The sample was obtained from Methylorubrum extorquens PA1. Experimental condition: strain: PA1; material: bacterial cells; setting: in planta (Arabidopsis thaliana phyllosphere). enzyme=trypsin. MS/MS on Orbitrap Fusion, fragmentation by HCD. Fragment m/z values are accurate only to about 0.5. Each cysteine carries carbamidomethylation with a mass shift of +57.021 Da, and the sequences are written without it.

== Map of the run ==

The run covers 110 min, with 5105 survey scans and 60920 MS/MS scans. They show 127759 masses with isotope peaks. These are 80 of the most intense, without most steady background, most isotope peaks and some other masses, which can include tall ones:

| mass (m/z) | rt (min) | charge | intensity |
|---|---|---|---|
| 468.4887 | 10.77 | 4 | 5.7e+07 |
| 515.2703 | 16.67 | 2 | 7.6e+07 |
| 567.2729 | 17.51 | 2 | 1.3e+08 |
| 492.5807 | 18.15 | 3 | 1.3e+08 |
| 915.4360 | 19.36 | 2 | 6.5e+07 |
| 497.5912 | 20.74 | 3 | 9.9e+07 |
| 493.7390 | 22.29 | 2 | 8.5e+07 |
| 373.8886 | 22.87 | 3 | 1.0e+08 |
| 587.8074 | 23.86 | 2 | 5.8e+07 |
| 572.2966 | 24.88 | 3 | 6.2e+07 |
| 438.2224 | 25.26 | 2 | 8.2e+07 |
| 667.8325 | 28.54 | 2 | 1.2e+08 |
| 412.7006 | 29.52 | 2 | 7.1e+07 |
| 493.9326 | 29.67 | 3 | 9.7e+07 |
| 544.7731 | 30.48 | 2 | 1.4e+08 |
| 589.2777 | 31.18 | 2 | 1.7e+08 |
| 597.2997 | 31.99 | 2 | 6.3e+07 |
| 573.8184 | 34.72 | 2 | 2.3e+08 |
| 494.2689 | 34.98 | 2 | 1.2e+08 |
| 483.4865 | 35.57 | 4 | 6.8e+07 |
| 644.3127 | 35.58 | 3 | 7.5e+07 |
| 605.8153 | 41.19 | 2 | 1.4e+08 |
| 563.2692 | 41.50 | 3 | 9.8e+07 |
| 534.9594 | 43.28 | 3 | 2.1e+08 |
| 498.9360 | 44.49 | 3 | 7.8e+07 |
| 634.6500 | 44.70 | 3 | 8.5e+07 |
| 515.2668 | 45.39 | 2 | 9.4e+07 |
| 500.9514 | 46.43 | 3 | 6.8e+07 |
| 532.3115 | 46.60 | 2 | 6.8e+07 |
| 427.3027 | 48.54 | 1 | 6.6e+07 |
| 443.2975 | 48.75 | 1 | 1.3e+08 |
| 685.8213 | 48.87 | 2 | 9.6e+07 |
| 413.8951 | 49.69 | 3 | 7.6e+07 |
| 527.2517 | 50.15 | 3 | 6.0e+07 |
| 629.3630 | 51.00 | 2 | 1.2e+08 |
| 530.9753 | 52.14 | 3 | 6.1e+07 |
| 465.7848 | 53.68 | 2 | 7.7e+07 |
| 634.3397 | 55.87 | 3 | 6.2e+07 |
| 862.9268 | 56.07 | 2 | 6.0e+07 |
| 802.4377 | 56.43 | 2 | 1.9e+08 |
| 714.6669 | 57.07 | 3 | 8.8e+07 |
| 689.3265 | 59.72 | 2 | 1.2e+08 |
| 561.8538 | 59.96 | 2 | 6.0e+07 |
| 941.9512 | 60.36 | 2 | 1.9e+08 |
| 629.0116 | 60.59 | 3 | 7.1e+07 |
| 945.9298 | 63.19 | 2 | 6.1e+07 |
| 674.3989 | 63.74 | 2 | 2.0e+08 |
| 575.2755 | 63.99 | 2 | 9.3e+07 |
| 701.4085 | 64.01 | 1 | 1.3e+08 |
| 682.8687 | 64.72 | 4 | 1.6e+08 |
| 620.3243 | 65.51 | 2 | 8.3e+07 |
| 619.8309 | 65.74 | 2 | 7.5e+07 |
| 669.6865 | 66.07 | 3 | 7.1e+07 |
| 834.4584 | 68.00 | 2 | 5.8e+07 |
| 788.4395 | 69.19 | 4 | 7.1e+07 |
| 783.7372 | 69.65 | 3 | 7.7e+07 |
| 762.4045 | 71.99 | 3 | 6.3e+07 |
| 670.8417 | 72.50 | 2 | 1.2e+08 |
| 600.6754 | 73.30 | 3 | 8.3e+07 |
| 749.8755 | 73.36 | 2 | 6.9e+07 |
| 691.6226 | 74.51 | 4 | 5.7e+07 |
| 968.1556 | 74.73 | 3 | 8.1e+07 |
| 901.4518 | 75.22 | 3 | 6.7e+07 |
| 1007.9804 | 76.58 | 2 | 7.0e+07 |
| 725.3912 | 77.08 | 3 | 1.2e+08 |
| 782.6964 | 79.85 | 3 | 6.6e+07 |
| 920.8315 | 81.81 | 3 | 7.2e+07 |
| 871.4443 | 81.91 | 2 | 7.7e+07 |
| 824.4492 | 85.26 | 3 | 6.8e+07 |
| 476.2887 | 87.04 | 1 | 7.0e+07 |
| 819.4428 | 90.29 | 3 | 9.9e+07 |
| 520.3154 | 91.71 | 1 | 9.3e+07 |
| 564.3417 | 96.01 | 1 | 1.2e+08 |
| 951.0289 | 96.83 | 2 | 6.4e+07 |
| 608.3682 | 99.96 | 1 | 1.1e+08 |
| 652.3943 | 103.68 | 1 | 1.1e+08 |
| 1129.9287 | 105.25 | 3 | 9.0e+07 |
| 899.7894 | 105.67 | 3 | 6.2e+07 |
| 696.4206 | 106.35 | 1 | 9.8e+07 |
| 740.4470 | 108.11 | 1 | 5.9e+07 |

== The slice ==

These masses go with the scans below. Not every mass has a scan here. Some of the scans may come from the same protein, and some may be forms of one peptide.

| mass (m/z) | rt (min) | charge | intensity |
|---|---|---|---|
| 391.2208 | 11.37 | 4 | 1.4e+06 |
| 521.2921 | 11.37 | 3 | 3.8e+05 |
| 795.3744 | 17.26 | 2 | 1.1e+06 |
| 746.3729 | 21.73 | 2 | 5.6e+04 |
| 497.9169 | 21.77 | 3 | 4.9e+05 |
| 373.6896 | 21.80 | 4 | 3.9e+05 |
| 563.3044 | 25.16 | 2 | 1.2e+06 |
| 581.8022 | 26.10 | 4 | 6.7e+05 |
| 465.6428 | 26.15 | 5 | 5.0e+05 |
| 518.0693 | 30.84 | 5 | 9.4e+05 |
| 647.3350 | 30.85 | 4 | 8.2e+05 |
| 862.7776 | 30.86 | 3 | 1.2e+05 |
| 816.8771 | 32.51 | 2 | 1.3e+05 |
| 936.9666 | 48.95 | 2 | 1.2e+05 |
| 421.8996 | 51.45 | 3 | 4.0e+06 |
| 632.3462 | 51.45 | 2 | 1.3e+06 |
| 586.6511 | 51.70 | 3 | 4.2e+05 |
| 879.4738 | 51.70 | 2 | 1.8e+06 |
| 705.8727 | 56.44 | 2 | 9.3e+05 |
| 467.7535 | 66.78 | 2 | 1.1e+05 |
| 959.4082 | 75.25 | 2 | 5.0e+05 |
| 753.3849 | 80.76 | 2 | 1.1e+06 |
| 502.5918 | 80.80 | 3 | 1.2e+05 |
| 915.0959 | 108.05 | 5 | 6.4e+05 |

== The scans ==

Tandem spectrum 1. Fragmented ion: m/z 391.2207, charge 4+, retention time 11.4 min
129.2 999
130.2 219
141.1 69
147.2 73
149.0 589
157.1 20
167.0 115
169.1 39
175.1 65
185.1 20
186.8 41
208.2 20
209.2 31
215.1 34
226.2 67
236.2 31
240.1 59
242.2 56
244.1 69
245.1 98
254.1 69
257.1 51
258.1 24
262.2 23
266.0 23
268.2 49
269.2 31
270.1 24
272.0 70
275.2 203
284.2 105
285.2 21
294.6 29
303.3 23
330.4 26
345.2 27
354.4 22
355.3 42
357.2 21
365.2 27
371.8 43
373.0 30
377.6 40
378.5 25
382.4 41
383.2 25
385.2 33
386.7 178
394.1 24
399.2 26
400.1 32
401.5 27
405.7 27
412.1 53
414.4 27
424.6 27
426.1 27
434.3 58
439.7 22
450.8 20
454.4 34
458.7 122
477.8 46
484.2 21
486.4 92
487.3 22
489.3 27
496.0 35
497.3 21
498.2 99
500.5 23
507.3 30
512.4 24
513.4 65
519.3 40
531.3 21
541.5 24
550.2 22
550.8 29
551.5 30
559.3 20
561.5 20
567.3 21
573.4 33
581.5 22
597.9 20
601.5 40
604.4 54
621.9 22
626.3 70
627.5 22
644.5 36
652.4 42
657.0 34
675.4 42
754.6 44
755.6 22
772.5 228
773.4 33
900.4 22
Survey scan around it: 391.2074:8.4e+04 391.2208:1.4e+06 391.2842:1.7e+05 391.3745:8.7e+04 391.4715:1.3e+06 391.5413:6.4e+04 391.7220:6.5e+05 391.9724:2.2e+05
What each peak is: 147.2 y1, 489.3 y4, 245.1 y4^2+, 604.4 y5, 675.4 y6, 772.5 y7, 129.2 y1-H2O, 498.2 y9-H2O^2+, 275.2 y2 or b5^2+, 773.4 y7 13C
Candidates, best first:
- MKTTSLKPADVDKK | 99%

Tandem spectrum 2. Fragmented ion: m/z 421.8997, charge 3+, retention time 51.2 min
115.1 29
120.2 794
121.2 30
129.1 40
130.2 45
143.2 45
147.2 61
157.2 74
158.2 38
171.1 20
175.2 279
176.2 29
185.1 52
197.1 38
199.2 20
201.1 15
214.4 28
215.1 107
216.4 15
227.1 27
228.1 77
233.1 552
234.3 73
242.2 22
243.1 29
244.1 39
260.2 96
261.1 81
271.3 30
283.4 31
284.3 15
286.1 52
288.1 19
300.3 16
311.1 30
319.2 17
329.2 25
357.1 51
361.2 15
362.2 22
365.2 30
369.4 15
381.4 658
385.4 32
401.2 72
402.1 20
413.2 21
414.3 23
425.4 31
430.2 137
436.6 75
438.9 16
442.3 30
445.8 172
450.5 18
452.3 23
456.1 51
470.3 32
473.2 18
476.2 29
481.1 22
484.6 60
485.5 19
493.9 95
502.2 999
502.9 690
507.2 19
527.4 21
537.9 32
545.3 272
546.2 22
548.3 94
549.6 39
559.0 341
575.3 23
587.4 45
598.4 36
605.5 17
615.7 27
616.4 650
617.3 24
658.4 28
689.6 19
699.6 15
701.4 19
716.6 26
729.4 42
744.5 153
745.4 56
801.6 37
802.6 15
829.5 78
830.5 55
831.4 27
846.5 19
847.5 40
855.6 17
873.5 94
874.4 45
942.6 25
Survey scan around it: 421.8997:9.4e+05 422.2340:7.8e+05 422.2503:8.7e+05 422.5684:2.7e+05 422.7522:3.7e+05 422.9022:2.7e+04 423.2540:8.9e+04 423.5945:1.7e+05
What each peak is: 175.2 y1, 401.2 y3, 548.3 y4, 381.4 y6^2+, 445.8 y7^2+, 502.2 y8^2+, 559.0 y9^2+, 545.3 b9^2+, 744.5 y6-NH3, 873.5 y7-NH3, 233.1 a2, 120.2 immonium F, 402.1 y3 13C, 745.4 y6-NH3 13C, 874.4 y7-NH3 13C
Candidates, best first:
- FILEGRFPER | 99%

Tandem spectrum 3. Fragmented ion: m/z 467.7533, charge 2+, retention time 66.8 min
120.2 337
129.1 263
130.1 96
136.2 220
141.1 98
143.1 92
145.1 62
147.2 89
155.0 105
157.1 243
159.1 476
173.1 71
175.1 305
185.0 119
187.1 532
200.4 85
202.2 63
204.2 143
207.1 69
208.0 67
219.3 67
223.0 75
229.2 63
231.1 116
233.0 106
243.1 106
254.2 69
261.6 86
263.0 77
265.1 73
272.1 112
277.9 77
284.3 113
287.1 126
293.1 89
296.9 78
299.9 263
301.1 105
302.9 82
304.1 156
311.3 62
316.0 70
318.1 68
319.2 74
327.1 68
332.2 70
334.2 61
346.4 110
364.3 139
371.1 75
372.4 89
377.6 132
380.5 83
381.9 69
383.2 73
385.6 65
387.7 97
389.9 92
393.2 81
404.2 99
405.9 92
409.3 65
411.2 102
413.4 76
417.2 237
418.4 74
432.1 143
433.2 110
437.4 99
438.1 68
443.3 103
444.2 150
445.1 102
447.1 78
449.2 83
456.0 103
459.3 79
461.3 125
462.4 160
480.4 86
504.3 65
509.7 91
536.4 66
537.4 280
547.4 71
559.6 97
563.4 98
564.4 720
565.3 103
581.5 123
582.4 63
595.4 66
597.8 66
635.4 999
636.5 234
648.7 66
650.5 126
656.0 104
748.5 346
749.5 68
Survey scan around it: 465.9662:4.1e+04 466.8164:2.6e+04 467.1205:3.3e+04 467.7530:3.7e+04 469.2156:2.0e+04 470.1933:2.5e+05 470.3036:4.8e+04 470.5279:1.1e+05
What each peak is: 175.1 y1, 304.1 y2, 417.2 y3, 564.4 y4, 635.4 y5, 748.5 y6, 187.1 b2, 371.1 b4, 157.1 y1-H2O, 159.1 a2, 272.1 a3, 120.2 immonium F, 565.3 y4 13C, 636.5 y5 13C, 749.5 y6 13C
Candidates, best first:
- DALAFIER | 99%

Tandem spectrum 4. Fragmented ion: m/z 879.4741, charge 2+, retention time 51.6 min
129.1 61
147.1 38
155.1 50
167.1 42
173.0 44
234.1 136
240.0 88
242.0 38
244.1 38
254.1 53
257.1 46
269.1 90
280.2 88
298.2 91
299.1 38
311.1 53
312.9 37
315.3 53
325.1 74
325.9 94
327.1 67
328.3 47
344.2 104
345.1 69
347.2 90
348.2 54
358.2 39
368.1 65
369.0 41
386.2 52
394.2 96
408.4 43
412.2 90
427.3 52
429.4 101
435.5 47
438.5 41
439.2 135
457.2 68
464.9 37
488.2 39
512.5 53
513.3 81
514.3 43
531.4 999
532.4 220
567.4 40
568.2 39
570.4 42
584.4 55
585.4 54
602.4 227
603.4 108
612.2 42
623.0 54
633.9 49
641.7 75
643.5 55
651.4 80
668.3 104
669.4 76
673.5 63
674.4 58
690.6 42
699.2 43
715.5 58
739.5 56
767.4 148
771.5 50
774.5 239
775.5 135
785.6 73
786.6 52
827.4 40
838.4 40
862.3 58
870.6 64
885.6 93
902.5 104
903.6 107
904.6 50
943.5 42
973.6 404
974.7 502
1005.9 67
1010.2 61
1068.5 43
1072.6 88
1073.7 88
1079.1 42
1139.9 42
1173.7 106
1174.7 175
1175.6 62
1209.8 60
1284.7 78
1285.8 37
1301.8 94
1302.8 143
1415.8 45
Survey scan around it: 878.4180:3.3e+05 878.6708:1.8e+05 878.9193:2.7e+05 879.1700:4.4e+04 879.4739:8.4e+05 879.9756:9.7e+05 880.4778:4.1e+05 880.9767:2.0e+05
What each peak is: 147.1 y1, 234.1 y2, 347.2 y3, 531.4 y5, 602.4 y6, 673.5 y7, 774.5 y8, 902.5 y9, 973.6 y10, 1072.6 y11, 1173.7 y12, 1301.8 y13, 651.4 y13^2+, 344.2 b5, 129.1 y1-H2O, 513.3 y5-H2O, 584.4 y6-H2O, 885.6 y9-NH3, 1284.7 y13-NH3, 439.2 b6-H2O, 567.4 b7-H2O, 668.3 b8-H2O, 767.4 b9-H2O, 1068.5 b12-NH3, 429.4 a6, 870.6 prec-H2O^2+, 532.4 y5 13C, 603.4 y6 13C, 775.5 y8 13C, 1285.8 y13-NH3 13C
Candidates, best first:
- AAGGSIQTVAQTAAPSLSK | 99%

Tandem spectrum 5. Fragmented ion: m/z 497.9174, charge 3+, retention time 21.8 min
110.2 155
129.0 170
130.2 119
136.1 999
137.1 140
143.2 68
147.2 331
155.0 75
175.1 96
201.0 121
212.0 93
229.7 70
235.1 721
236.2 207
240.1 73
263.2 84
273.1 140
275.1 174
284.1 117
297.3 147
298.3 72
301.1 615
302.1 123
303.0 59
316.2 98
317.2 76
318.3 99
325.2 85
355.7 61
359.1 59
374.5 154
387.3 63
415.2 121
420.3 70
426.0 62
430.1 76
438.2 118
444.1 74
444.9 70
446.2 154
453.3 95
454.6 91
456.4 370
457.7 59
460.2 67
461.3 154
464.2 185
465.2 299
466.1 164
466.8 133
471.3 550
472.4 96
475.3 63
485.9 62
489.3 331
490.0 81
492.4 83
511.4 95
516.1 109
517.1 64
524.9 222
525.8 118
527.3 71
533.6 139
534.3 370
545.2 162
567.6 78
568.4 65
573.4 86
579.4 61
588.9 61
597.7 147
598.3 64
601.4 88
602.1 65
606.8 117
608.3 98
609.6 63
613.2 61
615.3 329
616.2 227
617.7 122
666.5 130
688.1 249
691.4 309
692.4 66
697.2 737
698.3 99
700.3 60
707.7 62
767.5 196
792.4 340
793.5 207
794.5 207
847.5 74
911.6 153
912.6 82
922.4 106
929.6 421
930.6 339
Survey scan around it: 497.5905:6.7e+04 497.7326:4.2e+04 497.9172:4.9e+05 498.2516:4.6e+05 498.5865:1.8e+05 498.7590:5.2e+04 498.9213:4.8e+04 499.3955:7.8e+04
What each peak is: 147.2 y1, 471.3 y5, 691.4 y7, 792.4 y8, 929.6 y9, 615.3 y11^2+, 697.2 y12^2+, 263.2 b2, 700.3 b5, 511.4 b8^2+, 453.3 y5-H2O, 545.2 b4-H2O, 235.1 a2, 465.2 y9^2+ or y12^3+, 110.2 immonium H, 136.1 immonium Y, 472.4 y5 13C, 692.4 y7 13C, 793.5 y8 13C
Candidates, best first:
- VYYHHTGYPGGIK | 99%

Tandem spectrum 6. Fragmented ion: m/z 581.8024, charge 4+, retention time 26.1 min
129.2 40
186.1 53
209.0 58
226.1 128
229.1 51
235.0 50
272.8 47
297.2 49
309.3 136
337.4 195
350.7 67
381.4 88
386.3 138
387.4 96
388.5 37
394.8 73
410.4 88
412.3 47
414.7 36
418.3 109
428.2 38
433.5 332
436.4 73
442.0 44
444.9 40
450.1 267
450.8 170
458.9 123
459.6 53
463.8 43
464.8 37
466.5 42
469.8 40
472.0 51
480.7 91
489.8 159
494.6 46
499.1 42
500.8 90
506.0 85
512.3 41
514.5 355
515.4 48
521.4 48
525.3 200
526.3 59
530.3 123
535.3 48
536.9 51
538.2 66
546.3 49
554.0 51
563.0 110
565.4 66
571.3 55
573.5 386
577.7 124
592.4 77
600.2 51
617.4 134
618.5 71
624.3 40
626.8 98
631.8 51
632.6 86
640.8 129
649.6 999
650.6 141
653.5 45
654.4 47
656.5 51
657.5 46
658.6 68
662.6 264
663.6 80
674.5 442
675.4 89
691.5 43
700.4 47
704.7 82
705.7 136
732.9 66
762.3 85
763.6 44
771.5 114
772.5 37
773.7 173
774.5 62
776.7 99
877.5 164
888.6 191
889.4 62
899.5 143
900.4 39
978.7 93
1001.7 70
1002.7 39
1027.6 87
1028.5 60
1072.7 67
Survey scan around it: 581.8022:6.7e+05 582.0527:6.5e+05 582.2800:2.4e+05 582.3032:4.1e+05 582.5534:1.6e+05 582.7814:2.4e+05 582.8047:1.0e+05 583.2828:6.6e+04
What each peak is: 530.3 y4, 617.4 y5, 674.5 y6, 773.7 y7, 888.6 y8, 1001.7 y9, 1072.7 y10, 649.6 y12^2+, 433.5 y12^3+, 877.5 y16^2+, 571.3 b6, 700.4 b7, 771.5 b8, 386.3 b8^2+, 899.5 b9, 1027.6 b10, 514.5 b10^2+, 563.0 b11^2+, 626.8 b12^2+, 662.6 b13^2+, 776.7 b15^2+, 656.5 y6-H2O, 704.7 y13-H2O^2+, 309.3 a4 or y5^2+, 577.7 prec-H2O^4+, 618.5 y5 13C, 675.4 y6 13C, 772.5 b8 13C, 774.5 y7 13C, 889.4 y8 13C, 900.4 b9 13C, 1002.7 y9 13C, 1028.5 b10 13C
Candidates, best first:
- GAAHPHEAQQPQALDVGSLNRK | 99%

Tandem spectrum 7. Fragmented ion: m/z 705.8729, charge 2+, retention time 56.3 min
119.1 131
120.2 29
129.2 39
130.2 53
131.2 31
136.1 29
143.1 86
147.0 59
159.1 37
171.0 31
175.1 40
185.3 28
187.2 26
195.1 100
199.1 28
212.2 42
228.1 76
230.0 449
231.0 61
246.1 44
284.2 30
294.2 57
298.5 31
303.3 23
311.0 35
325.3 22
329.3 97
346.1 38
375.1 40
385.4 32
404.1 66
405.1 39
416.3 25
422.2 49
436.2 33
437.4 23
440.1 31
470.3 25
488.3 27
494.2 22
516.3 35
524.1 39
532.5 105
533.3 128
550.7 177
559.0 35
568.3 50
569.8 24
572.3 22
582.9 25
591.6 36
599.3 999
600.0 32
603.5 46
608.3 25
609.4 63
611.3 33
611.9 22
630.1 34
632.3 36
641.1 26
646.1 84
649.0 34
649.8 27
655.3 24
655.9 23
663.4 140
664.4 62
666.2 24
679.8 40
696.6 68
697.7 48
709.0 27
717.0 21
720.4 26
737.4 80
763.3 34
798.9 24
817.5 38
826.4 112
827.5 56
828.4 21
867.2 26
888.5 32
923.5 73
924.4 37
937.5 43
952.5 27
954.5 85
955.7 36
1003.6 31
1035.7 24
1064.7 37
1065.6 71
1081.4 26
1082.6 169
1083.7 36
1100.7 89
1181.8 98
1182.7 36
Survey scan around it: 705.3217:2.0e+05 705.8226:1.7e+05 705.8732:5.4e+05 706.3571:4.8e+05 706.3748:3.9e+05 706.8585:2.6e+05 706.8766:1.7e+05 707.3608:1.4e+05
What each peak is: 147.0 y1, 294.2 y2, 422.2 y3, 663.4 y5, 826.4 y6, 954.5 y7, 1082.6 y8, 1181.8 y9, 230.0 b2, 329.3 b3, 129.2 y1-H2O, 532.5 y4-H2O, 533.3 y4-NH3, 937.5 y7-NH3, 1065.6 y8-NH3, 212.2 b2-H2O, 568.3 b5-NH3, 1100.7 b9-NH3, 136.1 immonium Y, 664.4 y5 13C, 827.5 y6 13C, 955.7 y7 13C, 1083.7 y8 13C, 1182.7 y9 13C
Candidates, best first:
- TQVQQYIQQFK | 99%

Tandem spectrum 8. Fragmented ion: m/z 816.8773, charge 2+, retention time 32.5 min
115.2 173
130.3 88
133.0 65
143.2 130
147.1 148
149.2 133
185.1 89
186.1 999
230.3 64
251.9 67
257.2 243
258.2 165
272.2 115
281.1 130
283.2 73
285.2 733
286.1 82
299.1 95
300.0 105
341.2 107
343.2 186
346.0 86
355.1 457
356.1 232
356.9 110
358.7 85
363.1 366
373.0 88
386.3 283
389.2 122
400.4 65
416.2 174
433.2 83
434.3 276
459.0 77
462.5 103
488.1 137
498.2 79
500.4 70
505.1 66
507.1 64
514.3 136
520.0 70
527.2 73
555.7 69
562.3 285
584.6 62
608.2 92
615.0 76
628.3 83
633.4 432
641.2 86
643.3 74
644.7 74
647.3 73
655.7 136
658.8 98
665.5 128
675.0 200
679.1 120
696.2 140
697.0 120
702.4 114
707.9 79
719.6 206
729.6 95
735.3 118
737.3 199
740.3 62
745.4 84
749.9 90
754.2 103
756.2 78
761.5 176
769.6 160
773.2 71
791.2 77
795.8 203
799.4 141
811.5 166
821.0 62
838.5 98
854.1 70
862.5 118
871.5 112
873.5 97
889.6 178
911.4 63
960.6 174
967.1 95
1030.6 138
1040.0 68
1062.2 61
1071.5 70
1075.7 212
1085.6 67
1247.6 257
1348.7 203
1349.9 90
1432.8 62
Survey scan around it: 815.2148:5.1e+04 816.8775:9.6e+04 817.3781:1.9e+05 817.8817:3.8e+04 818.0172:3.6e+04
What each peak is: 147.1 y1, 434.3 y4, 562.3 y5, 633.4 y6, 761.5 y7, 889.6 y8, 960.6 y9, 1075.7 y10, 1247.6 y12, 1348.7 y13, 675.0 y13^2+, 115.2 b1, 186.1 b2, 285.2 b3, 386.3 b4, 1071.5 b11, 257.2 a3
Candidates, best first:
- [Carbamyl]-AAVTGDDAQQAQASEK | 90%

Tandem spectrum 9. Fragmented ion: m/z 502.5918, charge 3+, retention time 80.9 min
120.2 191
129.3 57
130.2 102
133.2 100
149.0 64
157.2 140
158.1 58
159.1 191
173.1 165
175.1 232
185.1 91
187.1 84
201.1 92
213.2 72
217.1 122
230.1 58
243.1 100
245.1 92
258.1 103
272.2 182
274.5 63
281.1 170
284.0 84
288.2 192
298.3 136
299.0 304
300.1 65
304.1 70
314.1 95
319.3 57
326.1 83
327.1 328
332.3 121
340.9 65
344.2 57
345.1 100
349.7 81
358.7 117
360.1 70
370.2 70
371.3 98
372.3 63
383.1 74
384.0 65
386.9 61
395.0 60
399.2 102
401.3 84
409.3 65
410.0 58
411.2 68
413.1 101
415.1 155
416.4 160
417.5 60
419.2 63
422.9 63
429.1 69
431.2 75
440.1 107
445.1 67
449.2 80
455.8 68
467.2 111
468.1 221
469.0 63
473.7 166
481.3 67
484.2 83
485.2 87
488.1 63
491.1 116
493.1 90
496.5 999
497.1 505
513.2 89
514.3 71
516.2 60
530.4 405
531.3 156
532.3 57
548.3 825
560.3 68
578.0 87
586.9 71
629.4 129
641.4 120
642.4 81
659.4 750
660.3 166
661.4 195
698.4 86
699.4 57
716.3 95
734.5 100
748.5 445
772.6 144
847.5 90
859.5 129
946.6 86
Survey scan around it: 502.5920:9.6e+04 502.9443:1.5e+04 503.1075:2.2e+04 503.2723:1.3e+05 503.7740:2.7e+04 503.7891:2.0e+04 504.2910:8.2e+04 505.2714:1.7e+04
What each peak is: 175.1 y1, 288.2 y2, 416.4 y3, 530.4 y4, 659.4 y5, 772.6 y6, 386.9 y6^2+, 859.5 y7, 946.6 y8, 201.1 b2, 413.1 b4, 560.3 b5, 847.5 b8, 157.2 y1-H2O, 399.2 y3-NH3, 641.4 y5-H2O, 716.3 b7-H2O, 358.7 b7-H2O^2+, 173.1 a2, 120.2 immonium F, 417.5 y3 13C, 531.3 y4 13C, 660.3 y5 13C
Candidates, best first:
- ISDPFSSIENQLR | 99%

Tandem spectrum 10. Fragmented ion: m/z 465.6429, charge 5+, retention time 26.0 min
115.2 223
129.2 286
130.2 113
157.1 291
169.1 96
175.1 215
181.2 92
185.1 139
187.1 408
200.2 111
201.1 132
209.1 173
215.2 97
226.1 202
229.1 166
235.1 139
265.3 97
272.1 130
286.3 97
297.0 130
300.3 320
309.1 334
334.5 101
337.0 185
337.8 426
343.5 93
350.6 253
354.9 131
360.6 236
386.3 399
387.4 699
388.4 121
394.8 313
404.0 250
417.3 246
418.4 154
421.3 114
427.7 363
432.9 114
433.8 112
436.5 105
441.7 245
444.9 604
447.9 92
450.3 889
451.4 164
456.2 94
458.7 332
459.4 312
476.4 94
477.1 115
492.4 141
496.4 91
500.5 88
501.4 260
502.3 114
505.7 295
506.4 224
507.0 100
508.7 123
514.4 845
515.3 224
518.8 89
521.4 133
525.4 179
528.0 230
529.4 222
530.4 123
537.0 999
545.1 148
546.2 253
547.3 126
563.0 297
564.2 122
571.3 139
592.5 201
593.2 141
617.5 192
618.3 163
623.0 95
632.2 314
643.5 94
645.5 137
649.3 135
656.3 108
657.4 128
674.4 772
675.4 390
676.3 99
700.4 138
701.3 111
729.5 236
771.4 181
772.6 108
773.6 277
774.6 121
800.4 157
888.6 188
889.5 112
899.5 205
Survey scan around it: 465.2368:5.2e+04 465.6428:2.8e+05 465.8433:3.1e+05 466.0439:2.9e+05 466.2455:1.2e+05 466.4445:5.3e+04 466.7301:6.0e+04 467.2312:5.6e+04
The same neutral mass as scan 6, at another charge and at about the same time. Shared peaks include that scan's b8^2+, b9, b10^2+, b11^2+, y5, y6, y7 and y8.
What each peak is: 417.3 y3, 617.5 y5, 674.4 y6, 337.8 y6^2+, 773.6 y7, 387.4 y7^2+, 888.6 y8, 444.9 y8^2+, 537.0 y10^2+, 129.2 b2, 200.2 b3, 571.3 b6, 700.4 b7, 771.4 b8, 386.3 b8^2+, 899.5 b9, 450.3 b9^2+, 514.4 b10^2+, 563.0 b11^2+, 286.3 b6^2+ or y2-NH3, 675.4 y6 13C, 772.6 b8 13C, 774.6 y7 13C, 889.5 y8 13C
Candidates, best first:
- GAAHPHEAQQPQALDVGSLNRK | 99%

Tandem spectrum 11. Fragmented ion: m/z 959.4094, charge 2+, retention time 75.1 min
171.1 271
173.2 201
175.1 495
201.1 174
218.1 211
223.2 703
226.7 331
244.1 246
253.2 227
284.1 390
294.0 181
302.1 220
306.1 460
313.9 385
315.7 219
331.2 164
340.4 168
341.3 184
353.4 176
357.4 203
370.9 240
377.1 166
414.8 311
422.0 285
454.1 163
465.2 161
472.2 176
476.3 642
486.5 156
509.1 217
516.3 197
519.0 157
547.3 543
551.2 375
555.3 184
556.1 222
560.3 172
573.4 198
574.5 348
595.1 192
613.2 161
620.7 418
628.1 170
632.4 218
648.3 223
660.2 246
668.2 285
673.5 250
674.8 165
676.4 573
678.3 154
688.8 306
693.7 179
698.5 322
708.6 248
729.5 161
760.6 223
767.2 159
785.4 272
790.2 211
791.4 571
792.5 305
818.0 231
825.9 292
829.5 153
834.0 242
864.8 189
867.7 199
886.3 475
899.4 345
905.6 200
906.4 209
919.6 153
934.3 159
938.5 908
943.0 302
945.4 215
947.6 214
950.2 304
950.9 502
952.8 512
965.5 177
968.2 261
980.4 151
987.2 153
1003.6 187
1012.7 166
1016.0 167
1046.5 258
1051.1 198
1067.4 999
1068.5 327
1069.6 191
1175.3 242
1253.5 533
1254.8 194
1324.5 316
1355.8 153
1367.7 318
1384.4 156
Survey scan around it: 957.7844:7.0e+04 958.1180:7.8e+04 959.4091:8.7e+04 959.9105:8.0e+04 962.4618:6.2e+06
What each peak is: 175.1 y1, 306.1 y2, 476.3 y4, 547.3 y5, 676.4 y6, 791.4 y7, 938.5 y8, 1067.4 y9, 1253.5 y10, 1367.7 y11, 422.0 b4, 551.2 b5, 980.4 b8, 648.3 b6-NH3, 223.2 a2, 950.2 prec-H2O^2+, 792.5 y7 13C, 1068.5 y9 13C
Candidates, best first:
- SYGNENWEFDEAGLMR | 99%

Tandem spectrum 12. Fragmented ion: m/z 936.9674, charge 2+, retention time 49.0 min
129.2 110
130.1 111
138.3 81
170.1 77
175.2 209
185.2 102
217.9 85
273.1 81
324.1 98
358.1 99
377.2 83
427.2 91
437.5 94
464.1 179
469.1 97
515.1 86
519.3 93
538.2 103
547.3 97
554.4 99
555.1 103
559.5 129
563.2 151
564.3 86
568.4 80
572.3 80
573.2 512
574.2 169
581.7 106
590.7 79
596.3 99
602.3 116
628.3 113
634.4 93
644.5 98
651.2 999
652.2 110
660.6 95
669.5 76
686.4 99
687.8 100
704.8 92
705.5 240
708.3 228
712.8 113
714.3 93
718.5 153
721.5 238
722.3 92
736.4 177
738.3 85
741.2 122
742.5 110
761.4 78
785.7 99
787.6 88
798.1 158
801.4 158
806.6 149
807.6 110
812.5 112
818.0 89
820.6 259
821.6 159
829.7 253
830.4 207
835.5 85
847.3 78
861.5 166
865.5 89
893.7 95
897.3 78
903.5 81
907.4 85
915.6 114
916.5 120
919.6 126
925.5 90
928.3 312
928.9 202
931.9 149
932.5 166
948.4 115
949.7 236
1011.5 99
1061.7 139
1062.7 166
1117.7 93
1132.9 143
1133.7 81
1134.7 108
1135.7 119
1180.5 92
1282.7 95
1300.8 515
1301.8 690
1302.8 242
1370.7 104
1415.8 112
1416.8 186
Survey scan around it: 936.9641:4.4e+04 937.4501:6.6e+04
What each peak is: 175.2 y1, 377.2 y3, 563.2 y5, 634.4 y6, 705.5 y7, 820.6 y8, 948.4 y9, 1061.7 y10, 1300.8 y13, 651.2 y13^2+, 1415.8 y14, 829.7 y17^2+, 893.7 y19^2+, 273.1 b4, 573.2 b7, 812.5 b10, 925.5 b11, 907.4 b11-H2O, 928.3 prec-H2O^2+, 574.2 b7 13C, 821.6 y8 13C
Candidates, best first:
- SGAGGQDPAALKDAAVSAMR | 99%

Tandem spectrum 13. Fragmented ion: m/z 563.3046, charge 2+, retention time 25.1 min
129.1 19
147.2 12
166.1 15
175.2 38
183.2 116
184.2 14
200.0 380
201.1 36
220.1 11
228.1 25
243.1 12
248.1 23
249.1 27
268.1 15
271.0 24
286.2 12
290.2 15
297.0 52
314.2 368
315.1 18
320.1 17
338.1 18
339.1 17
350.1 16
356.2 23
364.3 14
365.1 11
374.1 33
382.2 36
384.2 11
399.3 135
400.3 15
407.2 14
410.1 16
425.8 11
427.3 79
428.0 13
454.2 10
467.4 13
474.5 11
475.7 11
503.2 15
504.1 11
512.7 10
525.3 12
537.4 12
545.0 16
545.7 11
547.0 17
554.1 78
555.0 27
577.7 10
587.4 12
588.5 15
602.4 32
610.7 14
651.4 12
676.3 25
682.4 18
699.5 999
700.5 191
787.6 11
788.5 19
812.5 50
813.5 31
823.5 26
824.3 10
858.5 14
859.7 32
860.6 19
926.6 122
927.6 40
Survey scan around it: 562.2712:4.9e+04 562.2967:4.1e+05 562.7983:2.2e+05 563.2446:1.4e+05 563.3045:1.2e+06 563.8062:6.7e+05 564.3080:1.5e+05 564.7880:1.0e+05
What each peak is: 175.2 y1, 602.4 y5, 699.5 y6, 812.5 y7, 926.6 y8, 200.0 b2, 314.2 b3, 427.3 b4, 228.1 y2-H2O, 356.2 y3-H2O, 183.2 b2-NH3, 297.0 b3-NH3, 399.3 a4, 700.5 y6 13C, 813.5 y7 13C, 927.6 y8 13C
Candidates, best first:
- AQNIPVEQAR | 99%

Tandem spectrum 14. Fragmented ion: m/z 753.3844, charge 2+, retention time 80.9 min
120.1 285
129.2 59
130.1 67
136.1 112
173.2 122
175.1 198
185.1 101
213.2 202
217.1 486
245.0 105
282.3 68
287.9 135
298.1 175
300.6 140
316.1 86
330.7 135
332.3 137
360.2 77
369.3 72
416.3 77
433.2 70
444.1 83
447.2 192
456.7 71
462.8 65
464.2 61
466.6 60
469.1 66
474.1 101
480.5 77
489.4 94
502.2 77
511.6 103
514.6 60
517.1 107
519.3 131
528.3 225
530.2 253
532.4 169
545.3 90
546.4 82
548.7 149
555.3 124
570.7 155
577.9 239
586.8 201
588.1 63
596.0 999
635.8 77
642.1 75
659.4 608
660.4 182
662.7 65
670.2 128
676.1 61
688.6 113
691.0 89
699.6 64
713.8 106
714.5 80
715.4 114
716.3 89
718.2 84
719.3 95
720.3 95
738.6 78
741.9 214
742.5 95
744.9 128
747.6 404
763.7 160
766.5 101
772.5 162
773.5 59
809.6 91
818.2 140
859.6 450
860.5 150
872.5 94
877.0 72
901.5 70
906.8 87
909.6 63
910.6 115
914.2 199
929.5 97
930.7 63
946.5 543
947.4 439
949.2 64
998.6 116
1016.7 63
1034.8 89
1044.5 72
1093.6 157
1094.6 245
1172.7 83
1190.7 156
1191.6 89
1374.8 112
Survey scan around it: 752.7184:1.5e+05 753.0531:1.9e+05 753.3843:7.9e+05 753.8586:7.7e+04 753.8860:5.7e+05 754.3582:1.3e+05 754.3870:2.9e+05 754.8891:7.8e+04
Same neutral mass as scan 9, in a different charge state and at about the same time. The peaks in common include scan 9's y1, y3, y4, y5, y6, y7 and y8.
What each peak is: 175.1 y1, 416.3 y3, 530.2 y4, 659.4 y5, 772.5 y6, 859.6 y7, 946.5 y8, 1093.6 y9, 1190.7 y10, 596.0 y10^2+, 316.1 b3, 929.5 y8-NH3, 298.1 b3-H2O, 173.2 a2, 120.1 immonium F, 660.4 y5 13C, 773.5 y6 13C, 860.5 y7 13C, 1191.6 y10 13C
Candidates, best first:
- ISDPFSSIENQLR | 99%

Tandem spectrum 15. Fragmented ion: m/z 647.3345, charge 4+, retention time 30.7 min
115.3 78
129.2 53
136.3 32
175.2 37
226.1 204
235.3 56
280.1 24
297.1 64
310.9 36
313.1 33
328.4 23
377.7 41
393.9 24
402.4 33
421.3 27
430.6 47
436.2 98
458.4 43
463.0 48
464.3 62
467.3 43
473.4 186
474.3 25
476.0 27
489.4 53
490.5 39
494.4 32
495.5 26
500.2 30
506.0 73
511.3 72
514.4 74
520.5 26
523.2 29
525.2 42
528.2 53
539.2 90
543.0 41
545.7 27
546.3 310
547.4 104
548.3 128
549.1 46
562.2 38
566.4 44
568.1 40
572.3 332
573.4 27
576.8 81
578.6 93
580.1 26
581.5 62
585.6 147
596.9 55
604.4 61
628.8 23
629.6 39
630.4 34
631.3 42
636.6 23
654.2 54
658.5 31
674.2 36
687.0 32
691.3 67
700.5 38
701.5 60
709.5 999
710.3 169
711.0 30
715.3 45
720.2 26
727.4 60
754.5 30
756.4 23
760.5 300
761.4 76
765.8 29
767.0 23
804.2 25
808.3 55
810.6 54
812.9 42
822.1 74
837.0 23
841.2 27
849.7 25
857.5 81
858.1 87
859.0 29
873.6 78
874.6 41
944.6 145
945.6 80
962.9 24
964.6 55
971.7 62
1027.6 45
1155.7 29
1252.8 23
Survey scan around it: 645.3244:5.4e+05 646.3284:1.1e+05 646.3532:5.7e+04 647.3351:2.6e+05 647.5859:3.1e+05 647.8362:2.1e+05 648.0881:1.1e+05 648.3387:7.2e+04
What each peak is: 175.2 y1, 402.4 y3, 489.4 y4, 546.3 y5, 760.5 y7, 944.6 y9, 585.6 y11^2+, 727.4 b7, 709.5 b13^2+, 548.3 b15^3+, 857.5 b16^2+, 235.3 a2, 572.3 b16^3+ or b6-H2O, 547.4 y5 13C, 761.4 y7 13C, 945.6 y9 13C
Candidates, best first:
- VYKGAAHPHEAQQPQALDVGSLNR | 99%

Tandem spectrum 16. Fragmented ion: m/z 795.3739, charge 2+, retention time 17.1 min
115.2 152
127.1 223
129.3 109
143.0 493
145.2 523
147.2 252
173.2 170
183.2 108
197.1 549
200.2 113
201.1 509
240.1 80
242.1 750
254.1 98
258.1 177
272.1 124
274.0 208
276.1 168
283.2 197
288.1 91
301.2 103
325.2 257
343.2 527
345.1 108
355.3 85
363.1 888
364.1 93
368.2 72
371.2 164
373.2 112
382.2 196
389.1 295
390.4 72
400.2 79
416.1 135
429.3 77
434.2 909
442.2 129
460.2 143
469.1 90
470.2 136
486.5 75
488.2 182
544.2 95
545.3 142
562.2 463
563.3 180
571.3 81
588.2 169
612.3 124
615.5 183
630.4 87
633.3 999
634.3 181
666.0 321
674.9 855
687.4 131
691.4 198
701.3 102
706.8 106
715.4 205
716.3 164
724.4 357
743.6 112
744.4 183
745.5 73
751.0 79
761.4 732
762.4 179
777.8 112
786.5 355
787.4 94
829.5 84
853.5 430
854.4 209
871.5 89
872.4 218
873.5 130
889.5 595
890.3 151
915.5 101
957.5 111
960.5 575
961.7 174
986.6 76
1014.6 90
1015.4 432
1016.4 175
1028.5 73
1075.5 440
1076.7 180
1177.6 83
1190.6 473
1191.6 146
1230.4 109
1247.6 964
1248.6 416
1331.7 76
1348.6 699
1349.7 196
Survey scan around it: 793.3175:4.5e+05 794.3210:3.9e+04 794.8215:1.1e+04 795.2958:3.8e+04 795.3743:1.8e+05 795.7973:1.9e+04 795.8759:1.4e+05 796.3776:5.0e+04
Relative to scan 8, this peptide measures about 43.01 Da lighter. Shared peaks include that scan's y6, y7, y8, y9, y10, y12, y13 and y13^2+. Moved by the same mass: that scan's b2 to 143.0, b3 to 242.1, b4 to 343.2, b11 to 1028.5.
What each peak is: 147.2 y1, 276.1 y2, 363.1 y3, 434.2 y4, 562.2 y5, 633.3 y6, 761.4 y7, 889.5 y8, 960.5 y9, 1075.5 y10, 1190.6 y11, 1247.6 y12, 1348.6 y13, 674.9 y13^2+, 724.4 y14^2+, 143.0 b2, 242.1 b3, 343.2 b4, 400.2 b5, 630.4 b7, 701.3 b8, 829.5 b9, 957.5 b10, 1028.5 b11, 258.1 y2-H2O, 545.3 y5-NH3, 872.4 y8-NH3, 1331.7 y13-NH3, 751.0 y15-H2O^2+, 325.2 b4-H2O, 382.2 b5-H2O, 612.3 b7-H2O, 115.2 a2, 786.5 prec-H2O^2+, 364.1 y3 13C, 563.3 y5 13C, 634.3 y6 13C, 762.4 y7 13C, 873.5 y8-NH3 13C, 890.3 y8 13C, 961.7 y9 13C, 1076.7 y10 13C, 1191.6 y11 13C, 1248.6 y12 13C, 1349.7 y13 13C
Candidates, best first:
- AAVTGDDAQQAQASEK | 99%

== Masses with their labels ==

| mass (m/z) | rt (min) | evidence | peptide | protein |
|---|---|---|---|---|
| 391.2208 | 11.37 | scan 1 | MKTTSLKPADVDKK | rplM |
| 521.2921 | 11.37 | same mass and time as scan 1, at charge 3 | MKTTSLKPADVDKK | rplM |
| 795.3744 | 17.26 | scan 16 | AAVTGDDAQQAQASEK | PhnA-like protein (A0AAX3WBW5) |
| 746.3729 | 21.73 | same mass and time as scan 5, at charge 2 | VYYHHTGYPGGIK | rplM |
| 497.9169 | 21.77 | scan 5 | VYYHHTGYPGGIK | rplM |
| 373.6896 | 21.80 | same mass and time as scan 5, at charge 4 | VYYHHTGYPGGIK | rplM |
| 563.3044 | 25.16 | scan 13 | AQNIPVEQAR | PhnA-like protein (A0AAX3WBW5) |
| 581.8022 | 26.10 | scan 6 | GAAHPHEAQQPQALDVGSLNRK | rplM |
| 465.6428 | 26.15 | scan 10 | GAAHPHEAQQPQALDVGSLNRK | rplM |
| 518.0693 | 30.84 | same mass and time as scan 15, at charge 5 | VYKGAAHPHEAQQPQALDVGSLNR | rplM |
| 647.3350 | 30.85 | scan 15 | VYKGAAHPHEAQQPQALDVGSLNR | rplM |
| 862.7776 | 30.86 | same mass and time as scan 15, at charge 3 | VYKGAAHPHEAQQPQALDVGSLNR | rplM |
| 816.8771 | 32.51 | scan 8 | [Carbamyl]-AAVTGDDAQQAQASEK | PhnA-like protein (A0AAX3WBW5) |
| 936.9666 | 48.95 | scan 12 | SGAGGQDPAALKDAAVSAMR | PhnA-like protein (A0AAX3WBW5) |
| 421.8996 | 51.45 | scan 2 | FILEGRFPER | rplM |
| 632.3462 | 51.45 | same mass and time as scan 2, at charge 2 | FILEGRFPER | rplM |
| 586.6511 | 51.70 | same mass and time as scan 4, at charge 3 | AAGGSIQTVAQTAAPSLSK | PhnA-like protein (A0AAX3WBW5) |
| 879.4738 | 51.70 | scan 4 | AAGGSIQTVAQTAAPSLSK | PhnA-like protein (A0AAX3WBW5) |
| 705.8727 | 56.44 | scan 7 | TQVQQYIQQFK | PhnA-like protein (A0AAX3WBW5) |
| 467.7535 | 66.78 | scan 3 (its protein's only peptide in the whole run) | DALAFIER | Sarcosine oxidase subunit alpha family protein (A0AAX3WNF2) (rests on one peptide) |
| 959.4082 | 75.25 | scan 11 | SYGNENWEFDEAGLMR | DUF1348 family protein (B7KUL4) |
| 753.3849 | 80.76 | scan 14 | ISDPFSSIENQLR | PhnA-like protein (A0AAX3WBW5) |
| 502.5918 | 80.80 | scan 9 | ISDPFSSIENQLR | PhnA-like protein (A0AAX3WBW5) |
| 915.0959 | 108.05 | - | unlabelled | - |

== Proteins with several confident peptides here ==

- Scans 1, 2, 5, 6, 10 and 15: 5 peptides of Large ribosomal subunit protein uL13 (rplM, A9W605, Methylorubrum extorquens). These scans cover residues 1-14, 73-85, 91-100 and 125-149 of its 153 residues.
- Scans 4, 7, 8, 9, 12, 13, 14 and 16: 6 peptides of PhnA-like protein (KEC54_21550, A0AAX3WBW5, Methylorubrum extorquens). These scans cover residues 164-231 and 239-259 of its 324 residues.